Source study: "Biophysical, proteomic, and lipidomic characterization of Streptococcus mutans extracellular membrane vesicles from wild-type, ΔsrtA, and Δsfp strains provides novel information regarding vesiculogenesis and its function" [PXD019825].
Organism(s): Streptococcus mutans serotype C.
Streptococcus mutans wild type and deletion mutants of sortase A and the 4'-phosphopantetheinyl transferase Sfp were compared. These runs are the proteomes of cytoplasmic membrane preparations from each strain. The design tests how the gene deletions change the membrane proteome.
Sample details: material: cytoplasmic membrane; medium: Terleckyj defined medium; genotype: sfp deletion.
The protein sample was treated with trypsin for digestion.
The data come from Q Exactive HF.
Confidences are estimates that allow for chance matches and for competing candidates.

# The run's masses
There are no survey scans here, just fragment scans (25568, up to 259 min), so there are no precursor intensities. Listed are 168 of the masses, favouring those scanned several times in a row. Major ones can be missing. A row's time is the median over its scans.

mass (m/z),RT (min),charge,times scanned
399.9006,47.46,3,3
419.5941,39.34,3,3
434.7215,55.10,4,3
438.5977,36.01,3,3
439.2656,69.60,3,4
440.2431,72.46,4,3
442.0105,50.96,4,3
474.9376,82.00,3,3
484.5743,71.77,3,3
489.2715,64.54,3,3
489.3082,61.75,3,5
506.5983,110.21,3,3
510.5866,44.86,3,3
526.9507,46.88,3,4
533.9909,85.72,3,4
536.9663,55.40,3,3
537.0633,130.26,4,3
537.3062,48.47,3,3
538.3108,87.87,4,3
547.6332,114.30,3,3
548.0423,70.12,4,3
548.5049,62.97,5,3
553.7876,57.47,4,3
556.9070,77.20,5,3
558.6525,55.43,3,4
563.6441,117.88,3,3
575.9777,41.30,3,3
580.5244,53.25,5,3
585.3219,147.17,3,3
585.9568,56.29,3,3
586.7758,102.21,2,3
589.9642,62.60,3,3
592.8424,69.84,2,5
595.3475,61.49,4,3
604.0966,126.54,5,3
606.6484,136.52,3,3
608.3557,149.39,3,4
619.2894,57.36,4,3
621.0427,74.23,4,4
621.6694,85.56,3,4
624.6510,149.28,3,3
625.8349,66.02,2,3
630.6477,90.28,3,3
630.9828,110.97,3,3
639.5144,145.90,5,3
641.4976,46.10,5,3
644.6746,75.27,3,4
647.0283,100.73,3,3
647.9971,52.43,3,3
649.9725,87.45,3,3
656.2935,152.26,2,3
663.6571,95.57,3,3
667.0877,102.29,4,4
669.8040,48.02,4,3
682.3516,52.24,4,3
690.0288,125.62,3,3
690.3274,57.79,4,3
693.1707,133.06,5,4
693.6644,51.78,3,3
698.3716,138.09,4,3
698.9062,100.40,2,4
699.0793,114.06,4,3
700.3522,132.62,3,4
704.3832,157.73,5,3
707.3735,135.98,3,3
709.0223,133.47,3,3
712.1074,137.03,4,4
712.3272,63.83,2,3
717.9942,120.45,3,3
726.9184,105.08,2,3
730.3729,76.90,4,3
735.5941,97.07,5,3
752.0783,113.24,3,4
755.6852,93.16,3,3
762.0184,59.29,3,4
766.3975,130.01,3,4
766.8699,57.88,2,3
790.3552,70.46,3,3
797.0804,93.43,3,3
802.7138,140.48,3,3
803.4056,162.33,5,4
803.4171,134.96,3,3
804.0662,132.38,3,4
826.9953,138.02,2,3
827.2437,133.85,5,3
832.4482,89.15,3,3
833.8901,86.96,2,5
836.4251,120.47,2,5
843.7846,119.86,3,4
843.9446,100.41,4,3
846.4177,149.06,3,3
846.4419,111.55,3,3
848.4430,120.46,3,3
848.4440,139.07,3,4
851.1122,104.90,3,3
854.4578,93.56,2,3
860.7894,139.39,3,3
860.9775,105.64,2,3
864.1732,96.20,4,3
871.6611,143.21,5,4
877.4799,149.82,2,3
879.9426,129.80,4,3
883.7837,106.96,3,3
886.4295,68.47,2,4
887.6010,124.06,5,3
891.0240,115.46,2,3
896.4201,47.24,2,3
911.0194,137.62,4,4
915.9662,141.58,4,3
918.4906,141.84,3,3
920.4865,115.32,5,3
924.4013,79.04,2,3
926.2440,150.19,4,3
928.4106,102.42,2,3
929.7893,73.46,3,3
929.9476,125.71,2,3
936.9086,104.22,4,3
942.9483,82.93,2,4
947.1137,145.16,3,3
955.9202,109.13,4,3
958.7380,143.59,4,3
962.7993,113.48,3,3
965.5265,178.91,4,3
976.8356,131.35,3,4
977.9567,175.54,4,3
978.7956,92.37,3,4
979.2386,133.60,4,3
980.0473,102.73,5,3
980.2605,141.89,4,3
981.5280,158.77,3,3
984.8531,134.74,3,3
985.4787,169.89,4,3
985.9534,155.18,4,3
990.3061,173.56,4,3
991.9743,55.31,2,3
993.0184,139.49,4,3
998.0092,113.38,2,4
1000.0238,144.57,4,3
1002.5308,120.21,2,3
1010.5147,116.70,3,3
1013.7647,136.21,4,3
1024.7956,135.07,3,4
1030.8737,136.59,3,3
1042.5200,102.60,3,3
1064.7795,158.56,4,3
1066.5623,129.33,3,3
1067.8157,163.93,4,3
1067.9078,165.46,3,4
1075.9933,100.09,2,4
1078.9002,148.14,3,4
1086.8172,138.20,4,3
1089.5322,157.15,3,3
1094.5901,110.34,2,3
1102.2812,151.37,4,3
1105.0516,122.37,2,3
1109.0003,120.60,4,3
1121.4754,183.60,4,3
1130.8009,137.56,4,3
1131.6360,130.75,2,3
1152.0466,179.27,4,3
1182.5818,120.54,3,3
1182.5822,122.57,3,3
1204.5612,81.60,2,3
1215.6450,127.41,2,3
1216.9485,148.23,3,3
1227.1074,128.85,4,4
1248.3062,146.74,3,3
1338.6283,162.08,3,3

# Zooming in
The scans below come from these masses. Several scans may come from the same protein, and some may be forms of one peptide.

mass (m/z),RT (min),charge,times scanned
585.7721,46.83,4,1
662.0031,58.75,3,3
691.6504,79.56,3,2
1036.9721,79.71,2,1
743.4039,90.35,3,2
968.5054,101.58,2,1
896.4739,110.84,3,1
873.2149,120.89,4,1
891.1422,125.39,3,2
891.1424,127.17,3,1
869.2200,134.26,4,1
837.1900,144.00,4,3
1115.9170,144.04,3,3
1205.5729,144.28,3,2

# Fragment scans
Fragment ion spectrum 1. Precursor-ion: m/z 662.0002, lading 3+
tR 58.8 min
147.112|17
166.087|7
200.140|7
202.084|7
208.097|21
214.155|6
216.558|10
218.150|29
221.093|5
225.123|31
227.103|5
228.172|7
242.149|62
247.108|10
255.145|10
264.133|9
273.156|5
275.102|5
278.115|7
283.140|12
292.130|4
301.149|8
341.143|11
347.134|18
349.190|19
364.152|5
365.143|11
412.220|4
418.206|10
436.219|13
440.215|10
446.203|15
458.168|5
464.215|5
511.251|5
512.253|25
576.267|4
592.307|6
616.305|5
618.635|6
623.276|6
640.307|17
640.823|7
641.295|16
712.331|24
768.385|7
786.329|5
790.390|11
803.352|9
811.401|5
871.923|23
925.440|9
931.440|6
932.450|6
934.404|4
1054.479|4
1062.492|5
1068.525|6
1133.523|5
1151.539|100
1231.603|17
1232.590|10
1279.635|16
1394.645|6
Candidate peptides:
- IQYGGSVKPENVAEYMAK, 99%
From: Triosephosphate isomerase (tpiA, P72484)
Interpreted peaks: 147.112 -> y1, 200.140 -> y2-H2O, 202.084 -> int(GGS), 214.155 -> a2, 218.150 -> y2, 221.093 -> int(YG), 225.123 -> b2-NH3, 227.103 -> int(PE), 228.172 -> int(VK), 242.149 -> b2, 264.133 -> int(QY-CO), 278.115 -> int(YGG), 292.130 -> int(QY), 301.149 -> int(GGSV), 341.143 -> int(PEN), 349.190 -> y3, 364.152 -> int(AEY), 365.143 -> int(YGGS), 440.215 -> int(PENV), 511.251 -> int(PENVA), 512.253 -> y4, 576.267 -> y10^2, 641.295 -> y5, 712.331 -> y6, 790.390 -> y15^2, 811.401 -> y7, 871.923 -> y16^2, 925.440 -> y8, 1054.479 -> y9, 1133.523 -> y10-H2O, 1151.539 -> y10, 1279.635 -> y11

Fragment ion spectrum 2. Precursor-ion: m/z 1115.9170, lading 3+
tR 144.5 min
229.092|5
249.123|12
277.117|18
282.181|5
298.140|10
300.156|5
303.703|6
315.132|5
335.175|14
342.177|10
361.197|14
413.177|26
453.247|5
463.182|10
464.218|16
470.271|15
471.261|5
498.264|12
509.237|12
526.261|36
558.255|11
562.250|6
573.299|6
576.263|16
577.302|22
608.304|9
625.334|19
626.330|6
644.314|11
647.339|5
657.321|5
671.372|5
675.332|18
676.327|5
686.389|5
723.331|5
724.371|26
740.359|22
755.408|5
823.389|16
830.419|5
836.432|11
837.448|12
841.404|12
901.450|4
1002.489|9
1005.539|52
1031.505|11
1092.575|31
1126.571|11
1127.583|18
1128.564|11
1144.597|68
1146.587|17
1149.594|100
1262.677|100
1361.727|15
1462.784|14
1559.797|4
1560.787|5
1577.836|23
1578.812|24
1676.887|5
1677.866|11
Candidate peptides:
- EFIDAVKNNIPSNNLVDTVIGSPALFLEGMK, 99%
From: Triosephosphate isomerase (tpiA, P72484)
Interpreted peaks: 229.092 -> int(NN), 249.123 -> a2, 277.117 -> b2, 282.181 -> int(PAL), 300.156 -> int(IDA), 335.175 -> y3, 342.177 -> int(NNI), 413.177 -> int(PSNN), 464.218 -> y4, 470.271 -> int(KNNI), 526.261 -> int(PSNNL), 558.255 -> b5-H2O, 576.263 -> b5, 577.302 -> y5, 647.339 -> a6, 657.321 -> b6-H2O, 671.372 -> int(PALFLE), 675.332 -> b6, 724.371 -> y6, 837.448 -> y7, 1005.539 -> y9, 1031.505 -> b9, 1092.575 -> y10, 1126.571 -> b10-H2O, 1127.583 -> b21^2, 1144.597 -> b10, 1149.594 -> y11, 1262.677 -> y12, 1361.727 -> y13, 1462.784 -> y14, 1559.797 -> y15-H2O, 1560.787 -> y15-NH3, 1577.836 -> y15, 1676.887 -> y16

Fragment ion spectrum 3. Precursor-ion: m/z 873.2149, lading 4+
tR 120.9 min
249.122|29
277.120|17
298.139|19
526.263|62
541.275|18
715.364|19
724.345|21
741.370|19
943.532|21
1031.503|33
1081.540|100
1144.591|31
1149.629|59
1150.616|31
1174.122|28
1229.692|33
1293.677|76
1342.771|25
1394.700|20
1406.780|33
Relative to scan 2, the neutral mass is about 144.10 Da heavier. The peaks in common include that scan's b2, b9 and b10. Moved by the same mass: scan 2's y9 to 1149.629 (y10 here), y11 to 1293.677 (y12 here), y12 to 1406.780 (y13 here).
Candidate peptides:
- EFIDAVKNNIPSNNLVDTVIGSPALFLEGM[Oxidation]KK, 60%
- something unlisted, 40%
From: Triosephosphate isomerase (tpiA, P72484), if the peptide is right
Interpreted peaks: 249.122 -> a2, 277.120 -> b2, 526.263 -> int(PSNNL), 1031.503 -> b9, 1144.591 -> b10, 1149.629 -> y10, 1293.677 -> y12, 1342.771 -> y13-CH4SO, 1406.780 -> y13

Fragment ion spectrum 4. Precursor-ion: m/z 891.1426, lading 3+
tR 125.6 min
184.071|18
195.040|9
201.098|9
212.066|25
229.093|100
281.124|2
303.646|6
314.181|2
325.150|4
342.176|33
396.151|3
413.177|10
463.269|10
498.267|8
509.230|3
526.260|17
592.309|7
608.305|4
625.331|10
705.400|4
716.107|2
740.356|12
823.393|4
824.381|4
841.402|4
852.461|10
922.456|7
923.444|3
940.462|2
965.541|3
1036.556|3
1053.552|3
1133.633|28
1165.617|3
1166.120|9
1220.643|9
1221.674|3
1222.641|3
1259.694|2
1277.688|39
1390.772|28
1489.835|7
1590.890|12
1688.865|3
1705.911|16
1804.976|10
Candidate peptides:
- NNIPSNNLVDTVIGSPALFLEGMKK, 99%
From: Triosephosphate isomerase (tpiA, P72484)
Interpreted peaks: 201.098 -> a2, 212.066 -> b2-NH3, 229.093 -> b2, 314.181 -> a3, 325.150 -> b3-NH3, 342.176 -> b3, 413.177 -> int(PSNN), 463.269 -> y4, 498.267 -> a5, 509.230 -> b5-NH3, 526.260 -> b5, 592.309 -> y5, 625.331 -> int(PSNNLV), 705.400 -> y6, 852.461 -> y7, 965.541 -> y8, 1133.633 -> y10, 1165.617 -> y22^2, 1277.688 -> y12, 1390.772 -> y13, 1489.835 -> y14, 1590.890 -> y15, 1688.865 -> b17-H2O, 1705.911 -> y16, 1804.976 -> y17

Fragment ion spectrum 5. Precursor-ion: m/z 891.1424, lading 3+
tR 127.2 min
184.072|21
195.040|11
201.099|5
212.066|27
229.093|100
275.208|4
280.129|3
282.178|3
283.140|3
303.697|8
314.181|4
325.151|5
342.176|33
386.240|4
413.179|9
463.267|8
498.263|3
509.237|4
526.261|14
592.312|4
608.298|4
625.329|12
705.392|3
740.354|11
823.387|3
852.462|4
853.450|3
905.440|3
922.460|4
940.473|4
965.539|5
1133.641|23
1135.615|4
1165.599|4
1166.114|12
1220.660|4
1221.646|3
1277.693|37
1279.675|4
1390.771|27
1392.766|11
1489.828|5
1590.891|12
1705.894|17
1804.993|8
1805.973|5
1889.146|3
Same precursor as scan 4, but 2 min later. Recurring here: that scan's y8, y10, y12, y13, y14, y15, y16 and y17.
Candidate peptides:
- NNIPSNNLVDTVIGSPALFLEGMKK, 99%
From: Triosephosphate isomerase (tpiA, P72484)
Interpreted peaks: 201.099 -> a2, 212.066 -> b2-NH3, 229.093 -> b2, 275.208 -> y2, 282.178 -> int(PAL), 314.181 -> a3, 325.151 -> b3-NH3, 342.176 -> b3, 413.179 -> int(PSNN), 463.267 -> y4, 498.263 -> a5, 509.237 -> b5-NH3, 526.261 -> b5, 592.312 -> y5, 625.329 -> int(PSNNLV), 705.392 -> y6, 852.462 -> y7, 853.450 -> y16^2, 965.539 -> y8, 1133.641 -> y10, 1220.660 -> y11, 1277.693 -> y12, 1390.771 -> y13, 1489.828 -> y14, 1590.891 -> y15, 1705.894 -> y16, 1804.993 -> y17

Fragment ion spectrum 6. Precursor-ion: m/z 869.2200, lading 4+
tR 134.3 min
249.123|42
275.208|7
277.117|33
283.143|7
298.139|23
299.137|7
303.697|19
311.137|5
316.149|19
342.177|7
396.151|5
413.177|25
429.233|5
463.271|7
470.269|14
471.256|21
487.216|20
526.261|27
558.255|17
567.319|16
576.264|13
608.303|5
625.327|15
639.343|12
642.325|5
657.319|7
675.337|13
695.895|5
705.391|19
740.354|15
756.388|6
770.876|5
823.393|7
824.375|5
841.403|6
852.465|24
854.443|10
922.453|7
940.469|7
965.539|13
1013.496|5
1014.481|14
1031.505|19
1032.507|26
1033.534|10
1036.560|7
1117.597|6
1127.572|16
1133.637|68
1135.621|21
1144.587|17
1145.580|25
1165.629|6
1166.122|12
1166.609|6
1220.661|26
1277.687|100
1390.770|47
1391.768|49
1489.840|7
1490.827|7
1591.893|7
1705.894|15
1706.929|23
Against scan 2, the neutral mass is about 128.12 Da heavier. Shared peaks include scan 2's b2, b5, b6, b9, b10 and b21^2. Moved by the same mass: scan 2's y9 to 1133.637 (y10 here), y12 to 1390.770 (y13 here), y13 to 1489.840 (y14 here).
Candidate peptides:
- EFIDAVKNNIPSNNLVDTVIGSPALFLEGMKK, 90%
From: Triosephosphate isomerase (tpiA, P72484)
Interpreted peaks: 249.123 -> a2, 275.208 -> y2, 277.117 -> b2, 298.139 -> int(VDT-H2O), 316.149 -> int(VDT), 342.177 -> int(NNI), 413.177 -> int(PSNN), 429.233 -> int(LVDT), 463.271 -> y4, 470.269 -> int(KNNI), 487.216 -> b4-H2O, 526.261 -> int(PSNNL), 558.255 -> b5-H2O, 567.319 -> y10^2, 576.264 -> b5, 625.327 -> int(PSNNLV), 639.343 -> y12^2, 657.319 -> b6-H2O, 675.337 -> b6, 695.895 -> y13^2, 705.391 -> y6, 852.465 -> y7, 965.539 -> y8, 1013.496 -> b9-H2O, 1014.481 -> b9-NH3, 1031.505 -> b9, 1033.534 -> b19-H2O^2, 1127.572 -> b21^2, 1133.637 -> y10, 1144.587 -> b10, 1165.629 -> y22^2, 1166.122 -> y22^2 M+1, 1220.661 -> y11, 1277.687 -> y12, 1390.770 -> y13, 1391.768 -> y26-NH3^2, 1489.840 -> y14, 1705.894 -> y16

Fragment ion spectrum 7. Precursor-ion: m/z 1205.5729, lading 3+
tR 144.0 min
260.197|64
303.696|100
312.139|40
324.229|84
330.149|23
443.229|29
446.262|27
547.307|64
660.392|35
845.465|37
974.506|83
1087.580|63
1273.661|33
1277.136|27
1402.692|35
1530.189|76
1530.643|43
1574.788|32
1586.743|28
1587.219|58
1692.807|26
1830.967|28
Candidate peptides:
- MTPILC[Carbamidomethyl]C[Carbamidomethyl]GESLETYEAGKTAEWIEGQITADLK, 90%
From: Triosephosphate isomerase (tpiA, P72484)
Interpreted peaks: 260.197 -> y2, 312.139 -> b3-H2O, 324.229 -> int(PIL), 330.149 -> b3, 443.229 -> b4, 446.262 -> y4, 547.307 -> y5, 660.392 -> y6, 845.465 -> y8, 974.506 -> y9, 1087.580 -> y10, 1273.661 -> y11, 1277.136 -> y23^2, 1530.189 -> y27^2, 1574.788 -> y14, 1586.743 -> y28^2, 1830.967 -> y17

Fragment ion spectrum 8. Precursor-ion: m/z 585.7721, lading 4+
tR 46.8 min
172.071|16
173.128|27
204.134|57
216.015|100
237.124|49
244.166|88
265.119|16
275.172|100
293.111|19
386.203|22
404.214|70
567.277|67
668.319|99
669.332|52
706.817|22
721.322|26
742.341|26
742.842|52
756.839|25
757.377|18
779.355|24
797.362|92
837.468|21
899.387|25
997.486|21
Candidate peptides:
- HKM[Oxidation]TPILC[Carbamidomethyl]C[Carbamidomethyl]GESLETYEAGK, 90%
From: Triosephosphate isomerase (tpiA, P72484)
Interpreted peaks: 204.134 -> y2, 237.124 -> int(TY-CO), 265.119 -> int(TY), 275.172 -> y3, 293.111 -> int(YE), 386.203 -> y4-H2O, 404.214 -> y4, 567.277 -> y5, 668.319 -> y6, 706.817 -> b12-H2O^2, 779.355 -> y7-H2O, 797.362 -> y7, 837.468 -> b7, 997.486 -> b8

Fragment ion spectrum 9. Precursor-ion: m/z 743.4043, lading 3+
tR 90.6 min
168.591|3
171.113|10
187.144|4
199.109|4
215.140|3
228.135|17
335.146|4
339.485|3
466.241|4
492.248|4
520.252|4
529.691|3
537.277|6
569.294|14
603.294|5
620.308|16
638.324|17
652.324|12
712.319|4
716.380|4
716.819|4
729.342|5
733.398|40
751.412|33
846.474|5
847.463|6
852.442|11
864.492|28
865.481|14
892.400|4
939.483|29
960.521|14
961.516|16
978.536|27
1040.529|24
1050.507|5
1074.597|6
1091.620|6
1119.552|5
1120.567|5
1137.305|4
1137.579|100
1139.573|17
Candidate peptides:
- QSHLATILNIPTSSLNEYVK, 99%
From: Transcriptional regulator (A0A0H5BB73)
Interpreted peaks: 171.113 -> int(PT-CO), 187.144 -> int(TI-CO), 199.109 -> int(PT), 215.140 -> int(TI), 228.135 -> int(LN), 335.146 -> b3-H2O, 466.241 -> b4, 520.252 -> b5-NH3, 537.277 -> b5, 569.294 -> y10^2, 620.308 -> b6-H2O, 638.324 -> b6, 652.324 -> y5, 733.398 -> b7-H2O, 751.412 -> b7, 846.474 -> y15^2, 847.463 -> b8-NH3, 852.442 -> y7, 864.492 -> b8, 939.483 -> y8, 960.521 -> b9-H2O, 961.516 -> b9-NH3, 978.536 -> b9, 1040.529 -> y9, 1074.597 -> b10-NH3, 1091.620 -> b10, 1119.552 -> y10-H2O, 1120.567 -> y10-NH3, 1137.579 -> y10

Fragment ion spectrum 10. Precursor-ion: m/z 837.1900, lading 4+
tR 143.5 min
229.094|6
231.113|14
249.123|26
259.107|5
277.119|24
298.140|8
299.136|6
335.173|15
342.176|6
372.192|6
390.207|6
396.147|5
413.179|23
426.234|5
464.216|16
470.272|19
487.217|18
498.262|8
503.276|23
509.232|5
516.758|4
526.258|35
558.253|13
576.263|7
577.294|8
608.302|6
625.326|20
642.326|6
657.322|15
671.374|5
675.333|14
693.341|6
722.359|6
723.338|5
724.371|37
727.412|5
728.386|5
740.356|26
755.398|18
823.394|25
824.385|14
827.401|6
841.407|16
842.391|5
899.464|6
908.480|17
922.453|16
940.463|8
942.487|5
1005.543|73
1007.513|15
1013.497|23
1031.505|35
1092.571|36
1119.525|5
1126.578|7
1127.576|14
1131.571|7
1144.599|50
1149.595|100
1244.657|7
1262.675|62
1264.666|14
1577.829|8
Same neutral mass as scan 2, in a different charge state. Recurring here: that scan's y4, y5, y6, y9, y10, y11, y12 and y15.
Candidate peptides:
- EFIDAVKNNIPSNNLVDTVIGSPALFLEGMK, 99%
From: Triosephosphate isomerase (tpiA, P72484)
Interpreted peaks: 229.094 -> int(NN), 249.123 -> a2, 259.107 -> b2-H2O, 277.119 -> b2, 299.136 -> int(PSN), 335.173 -> y3, 342.176 -> int(NNI), 372.192 -> b3-H2O, 390.207 -> b3, 413.179 -> int(PSNN), 464.216 -> y4, 470.272 -> int(KNNI), 487.217 -> b4-H2O, 503.276 -> y9^2, 526.258 -> int(PSNNL), 558.253 -> b5-H2O, 576.263 -> b5, 577.294 -> y5, 625.326 -> int(PSNNLV), 657.322 -> b6-H2O, 671.374 -> int(PALFLE), 675.333 -> b6, 724.371 -> y6, 899.464 -> b8-H2O, 908.480 -> y8, 942.487 -> b17^2, 1005.543 -> y9, 1013.497 -> b9-H2O, 1031.505 -> b9, 1092.571 -> y10, 1126.578 -> b10-H2O, 1127.576 -> b21^2, 1131.571 -> y11-H2O, 1144.599 -> b10, 1149.595 -> y11, 1244.657 -> y12-H2O, 1262.675 -> y12, 1577.829 -> y15

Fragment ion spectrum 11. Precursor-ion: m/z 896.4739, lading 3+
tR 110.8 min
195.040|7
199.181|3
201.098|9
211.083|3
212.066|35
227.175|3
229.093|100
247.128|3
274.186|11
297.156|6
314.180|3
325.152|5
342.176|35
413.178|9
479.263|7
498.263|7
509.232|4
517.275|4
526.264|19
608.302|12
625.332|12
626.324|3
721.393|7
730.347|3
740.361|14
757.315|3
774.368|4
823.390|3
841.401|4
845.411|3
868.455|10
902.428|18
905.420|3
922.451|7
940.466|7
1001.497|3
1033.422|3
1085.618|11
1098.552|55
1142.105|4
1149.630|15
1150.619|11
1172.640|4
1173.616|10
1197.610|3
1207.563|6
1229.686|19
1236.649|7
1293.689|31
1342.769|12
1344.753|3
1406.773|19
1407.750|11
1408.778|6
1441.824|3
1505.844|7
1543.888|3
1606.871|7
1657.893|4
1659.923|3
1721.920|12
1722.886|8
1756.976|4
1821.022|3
Against scan 4, the neutral mass is about 15.99 Da heavier. The peaks in common include that scan's b2, b3 and b5. Moved by the same mass: scan 4's y4 to 479.263, y5 to 608.302, y6 to 721.393, y7 to 868.455, y10 to 1149.630.
Candidate peptides:
- NNIPSNNLVDTVIGSPALFLEGM[Oxidation]KK, 99%
From: Triosephosphate isomerase (tpiA, P72484)
Interpreted peaks: 201.098 -> a2, 211.083 -> b2-H2O, 212.066 -> b2-NH3, 229.093 -> b2, 314.180 -> a3, 325.152 -> b3-NH3, 342.176 -> b3, 413.178 -> int(PSNN), 479.263 -> y4, 498.263 -> a5, 509.232 -> b5-NH3, 526.264 -> b5, 608.302 -> y5, 625.332 -> int(PSNNLV), 721.393 -> y6, 868.455 -> y7, 1149.630 -> y10, 1173.616 -> y22^2, 1229.686 -> y12-CH4SO, 1236.649 -> y11, 1293.689 -> y12, 1342.769 -> y13-CH4SO, 1406.773 -> y13, 1505.844 -> y14, 1606.871 -> y15, 1721.920 -> y16, 1756.976 -> y17-CH4SO
Probable second peptide in the scan: GYANPQVSGYLGVWVPVGAAADQDVR, 3+, precursor 897.12. Ions: 274.186 -> y2, 517.275 -> y4, 730.347 -> b7, 774.368 -> y7, 845.411 -> y8, 902.428 -> y9, 1001.497 -> y10, 1098.552 -> y11, 1207.563 -> b12

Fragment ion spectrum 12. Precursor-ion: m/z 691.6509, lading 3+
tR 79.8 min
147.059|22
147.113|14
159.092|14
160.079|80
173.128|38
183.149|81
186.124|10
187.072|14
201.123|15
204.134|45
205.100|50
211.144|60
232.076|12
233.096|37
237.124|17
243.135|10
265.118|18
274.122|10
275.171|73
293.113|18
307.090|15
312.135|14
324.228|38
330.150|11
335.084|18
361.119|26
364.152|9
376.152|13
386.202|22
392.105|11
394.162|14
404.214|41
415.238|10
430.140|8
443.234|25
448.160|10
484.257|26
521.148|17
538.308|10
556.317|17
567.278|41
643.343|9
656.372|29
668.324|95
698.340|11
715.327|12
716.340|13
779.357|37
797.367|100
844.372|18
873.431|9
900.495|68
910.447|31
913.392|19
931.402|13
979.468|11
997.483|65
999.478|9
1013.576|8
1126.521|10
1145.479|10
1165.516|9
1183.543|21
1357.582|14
Against scan 8, the neutral mass is about 267.13 Da lighter. The peaks in common include scan 8's y2, y3, y4, y5, y6 and y7.
Candidate peptides:
- MTPILC[Carbamidomethyl]C[Propionamide]GESLETYEAGK, 90%
From: Triosephosphate isomerase (tpiA, P72484)
Interpreted peaks: 147.113 -> y1, 173.128 -> int(SL-CO), 183.149 -> int(PI-CO), 186.124 -> y2-H2O, 187.072 -> int(GE), 201.123 -> int(SL), 204.134 -> y2, 205.100 -> a2, 211.144 -> int(PI), 232.076 -> int(C[Propionamide]G), 233.096 -> b2, 237.124 -> int(TY-CO), 243.135 -> int(LE), 265.118 -> int(TY), 274.122 -> int(LC[Carbamidomethyl]), 275.171 -> y3, 293.113 -> int(YE), 307.090 -> int(C[Carbamidomethyl]C[Propionamide]-CO), 312.135 -> b3-H2O, 324.228 -> int(PIL), 330.150 -> b3, 335.084 -> int(C[Carbamidomethyl]C[Propionamide]), 361.119 -> int(C[Propionamide]GE), 364.152 -> int(YEA), 376.152 -> int(ETY-H2O), 386.202 -> y4-H2O, 392.105 -> int(C[Carbamidomethyl]C[Propionamide]G), 394.162 -> int(ETY), 404.214 -> y4, 415.238 -> a4, 443.234 -> b4, 484.257 -> int(PILC[Carbamidomethyl]), 521.148 -> int(C[Carbamidomethyl]C[Propionamide]GE), 538.308 -> b5-H2O, 556.317 -> b5, 567.278 -> y5, 668.324 -> y6, 698.340 -> b6-H2O, 715.327 -> int(PILC[Carbamidomethyl]C[Propionamide]G), 716.340 -> b6, 779.357 -> y7-H2O, 797.367 -> y7, 910.447 -> y8, 979.468 -> y9-H2O, 997.483 -> y9, 1126.521 -> y10, 1145.479 -> b10-H2O, 1183.543 -> y11, 1357.582 -> y12

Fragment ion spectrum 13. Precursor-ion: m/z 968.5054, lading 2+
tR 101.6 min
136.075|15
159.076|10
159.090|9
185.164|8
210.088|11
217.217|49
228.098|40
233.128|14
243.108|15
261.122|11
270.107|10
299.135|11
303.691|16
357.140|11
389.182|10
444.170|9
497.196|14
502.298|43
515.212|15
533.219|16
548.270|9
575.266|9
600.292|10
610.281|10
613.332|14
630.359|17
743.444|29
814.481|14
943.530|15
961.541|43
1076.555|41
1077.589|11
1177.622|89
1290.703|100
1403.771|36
Candidate peptides:
- ASSASEIITDFALQNQLK, 99%
From: Probable bifunctional oligoribonuclease and PAP phosphatase NrnA (nrnA, Q8DTN6)
Interpreted peaks: 159.076 -> b2, 228.098 -> b3-H2O, 243.108 -> int(QN), 299.135 -> b4-H2O, 502.298 -> y4, 515.212 -> b6-H2O, 533.219 -> b6, 613.332 -> y5-NH3, 630.359 -> y5, 743.444 -> y6, 814.481 -> y7, 961.541 -> y8, 1076.555 -> y9, 1177.622 -> y10, 1290.703 -> y11, 1403.771 -> y12

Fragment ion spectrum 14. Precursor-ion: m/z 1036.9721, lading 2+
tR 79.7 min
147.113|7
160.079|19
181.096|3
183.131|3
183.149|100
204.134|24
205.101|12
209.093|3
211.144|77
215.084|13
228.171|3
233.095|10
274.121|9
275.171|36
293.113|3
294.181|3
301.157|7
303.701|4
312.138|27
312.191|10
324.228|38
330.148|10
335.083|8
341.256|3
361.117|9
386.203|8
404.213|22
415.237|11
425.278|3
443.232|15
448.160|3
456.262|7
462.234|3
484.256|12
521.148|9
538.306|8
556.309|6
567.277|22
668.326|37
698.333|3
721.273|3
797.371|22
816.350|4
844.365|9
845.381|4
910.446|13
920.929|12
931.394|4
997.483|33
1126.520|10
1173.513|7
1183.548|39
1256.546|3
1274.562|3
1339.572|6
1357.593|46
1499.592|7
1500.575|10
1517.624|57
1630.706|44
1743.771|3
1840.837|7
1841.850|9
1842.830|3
Same neutral mass as scan 12, in a different charge state and at about the same time. The peaks in common include that scan's y5, y6, y7, y8, y9, y10, y11 and y12.
Candidate peptides:
- MTPILC[Carbamidomethyl]C[Propionamide]GESLETYEAGK, 90%
From: Triosephosphate isomerase (tpiA, P72484)
Interpreted peaks: 147.113 -> y1, 183.149 -> int(PI-CO), 204.134 -> y2, 205.101 -> a2, 211.144 -> int(PI), 215.084 -> b2-H2O, 233.095 -> b2, 274.121 -> int(LC[Carbamidomethyl]), 275.171 -> y3, 293.113 -> int(YE), 294.181 -> int(TPI-H2O), 312.138 -> b3-H2O, 312.191 -> int(TPI), 324.228 -> int(PIL), 330.148 -> b3, 335.083 -> int(C[Carbamidomethyl]C[Propionamide]), 361.117 -> int(C[Propionamide]GE), 386.203 -> y4-H2O, 404.213 -> y4, 415.237 -> a4, 425.278 -> int(TPIL), 443.232 -> b4, 484.256 -> int(PILC[Carbamidomethyl]), 521.148 -> int(C[Carbamidomethyl]C[Propionamide]GE), 538.306 -> b5-H2O, 567.277 -> y5, 668.326 -> y6, 698.333 -> b6-H2O, 797.371 -> y7, 910.446 -> y8, 920.929 -> y16^2, 997.483 -> y9, 1126.520 -> y10, 1183.548 -> y11, 1339.572 -> y12-H2O, 1357.593 -> y12, 1517.624 -> y13, 1630.706 -> y14, 1840.837 -> y16, 1841.850 -> y16 M+1

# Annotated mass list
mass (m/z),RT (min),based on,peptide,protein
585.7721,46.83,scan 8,HKM[Oxidation]TPILC[Carbamidomethyl]C[Carbamidomethyl]GESLETYEAGK,tpiA
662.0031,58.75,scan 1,IQYGGSVKPENVAEYMAK,tpiA
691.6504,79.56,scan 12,MTPILC[Carbamidomethyl]C[Propionamide]GESLETYEAGK,tpiA
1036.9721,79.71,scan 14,MTPILC[Carbamidomethyl]C[Propionamide]GESLETYEAGK,tpiA
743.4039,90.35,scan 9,QSHLATILNIPTSSLNEYVK,Transcriptional regulator (A0A0H5BB73)
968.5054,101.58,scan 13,ASSASEIITDFALQNQLK,nrnA
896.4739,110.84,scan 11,NNIPSNNLVDTVIGSPALFLEGM[Oxidation]KK,tpiA
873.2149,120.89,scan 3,EFIDAVKNNIPSNNLVDTVIGSPALFLEGM[Oxidation]KK (uncertain),"tpiA, if the peptide is right"
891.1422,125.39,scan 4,NNIPSNNLVDTVIGSPALFLEGMKK,tpiA
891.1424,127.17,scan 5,NNIPSNNLVDTVIGSPALFLEGMKK,tpiA
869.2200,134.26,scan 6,EFIDAVKNNIPSNNLVDTVIGSPALFLEGMKK,tpiA
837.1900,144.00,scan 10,EFIDAVKNNIPSNNLVDTVIGSPALFLEGMK,tpiA
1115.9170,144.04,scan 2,EFIDAVKNNIPSNNLVDTVIGSPALFLEGMK,tpiA
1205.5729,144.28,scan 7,MTPILC[Carbamidomethyl]C[Carbamidomethyl]GESLETYEAGKTAEWIEGQITADLK,tpiA

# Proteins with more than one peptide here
- Scans 1, 2, 4, 5, 6, 7, 8, 10, 11, 12 and 14: 7 peptides of Triosephosphate isomerase (tpiA, P72484). These scans cover residues 22-53, 120-153 and 209-226 of its 252 residues. Scan 3 may belong here too.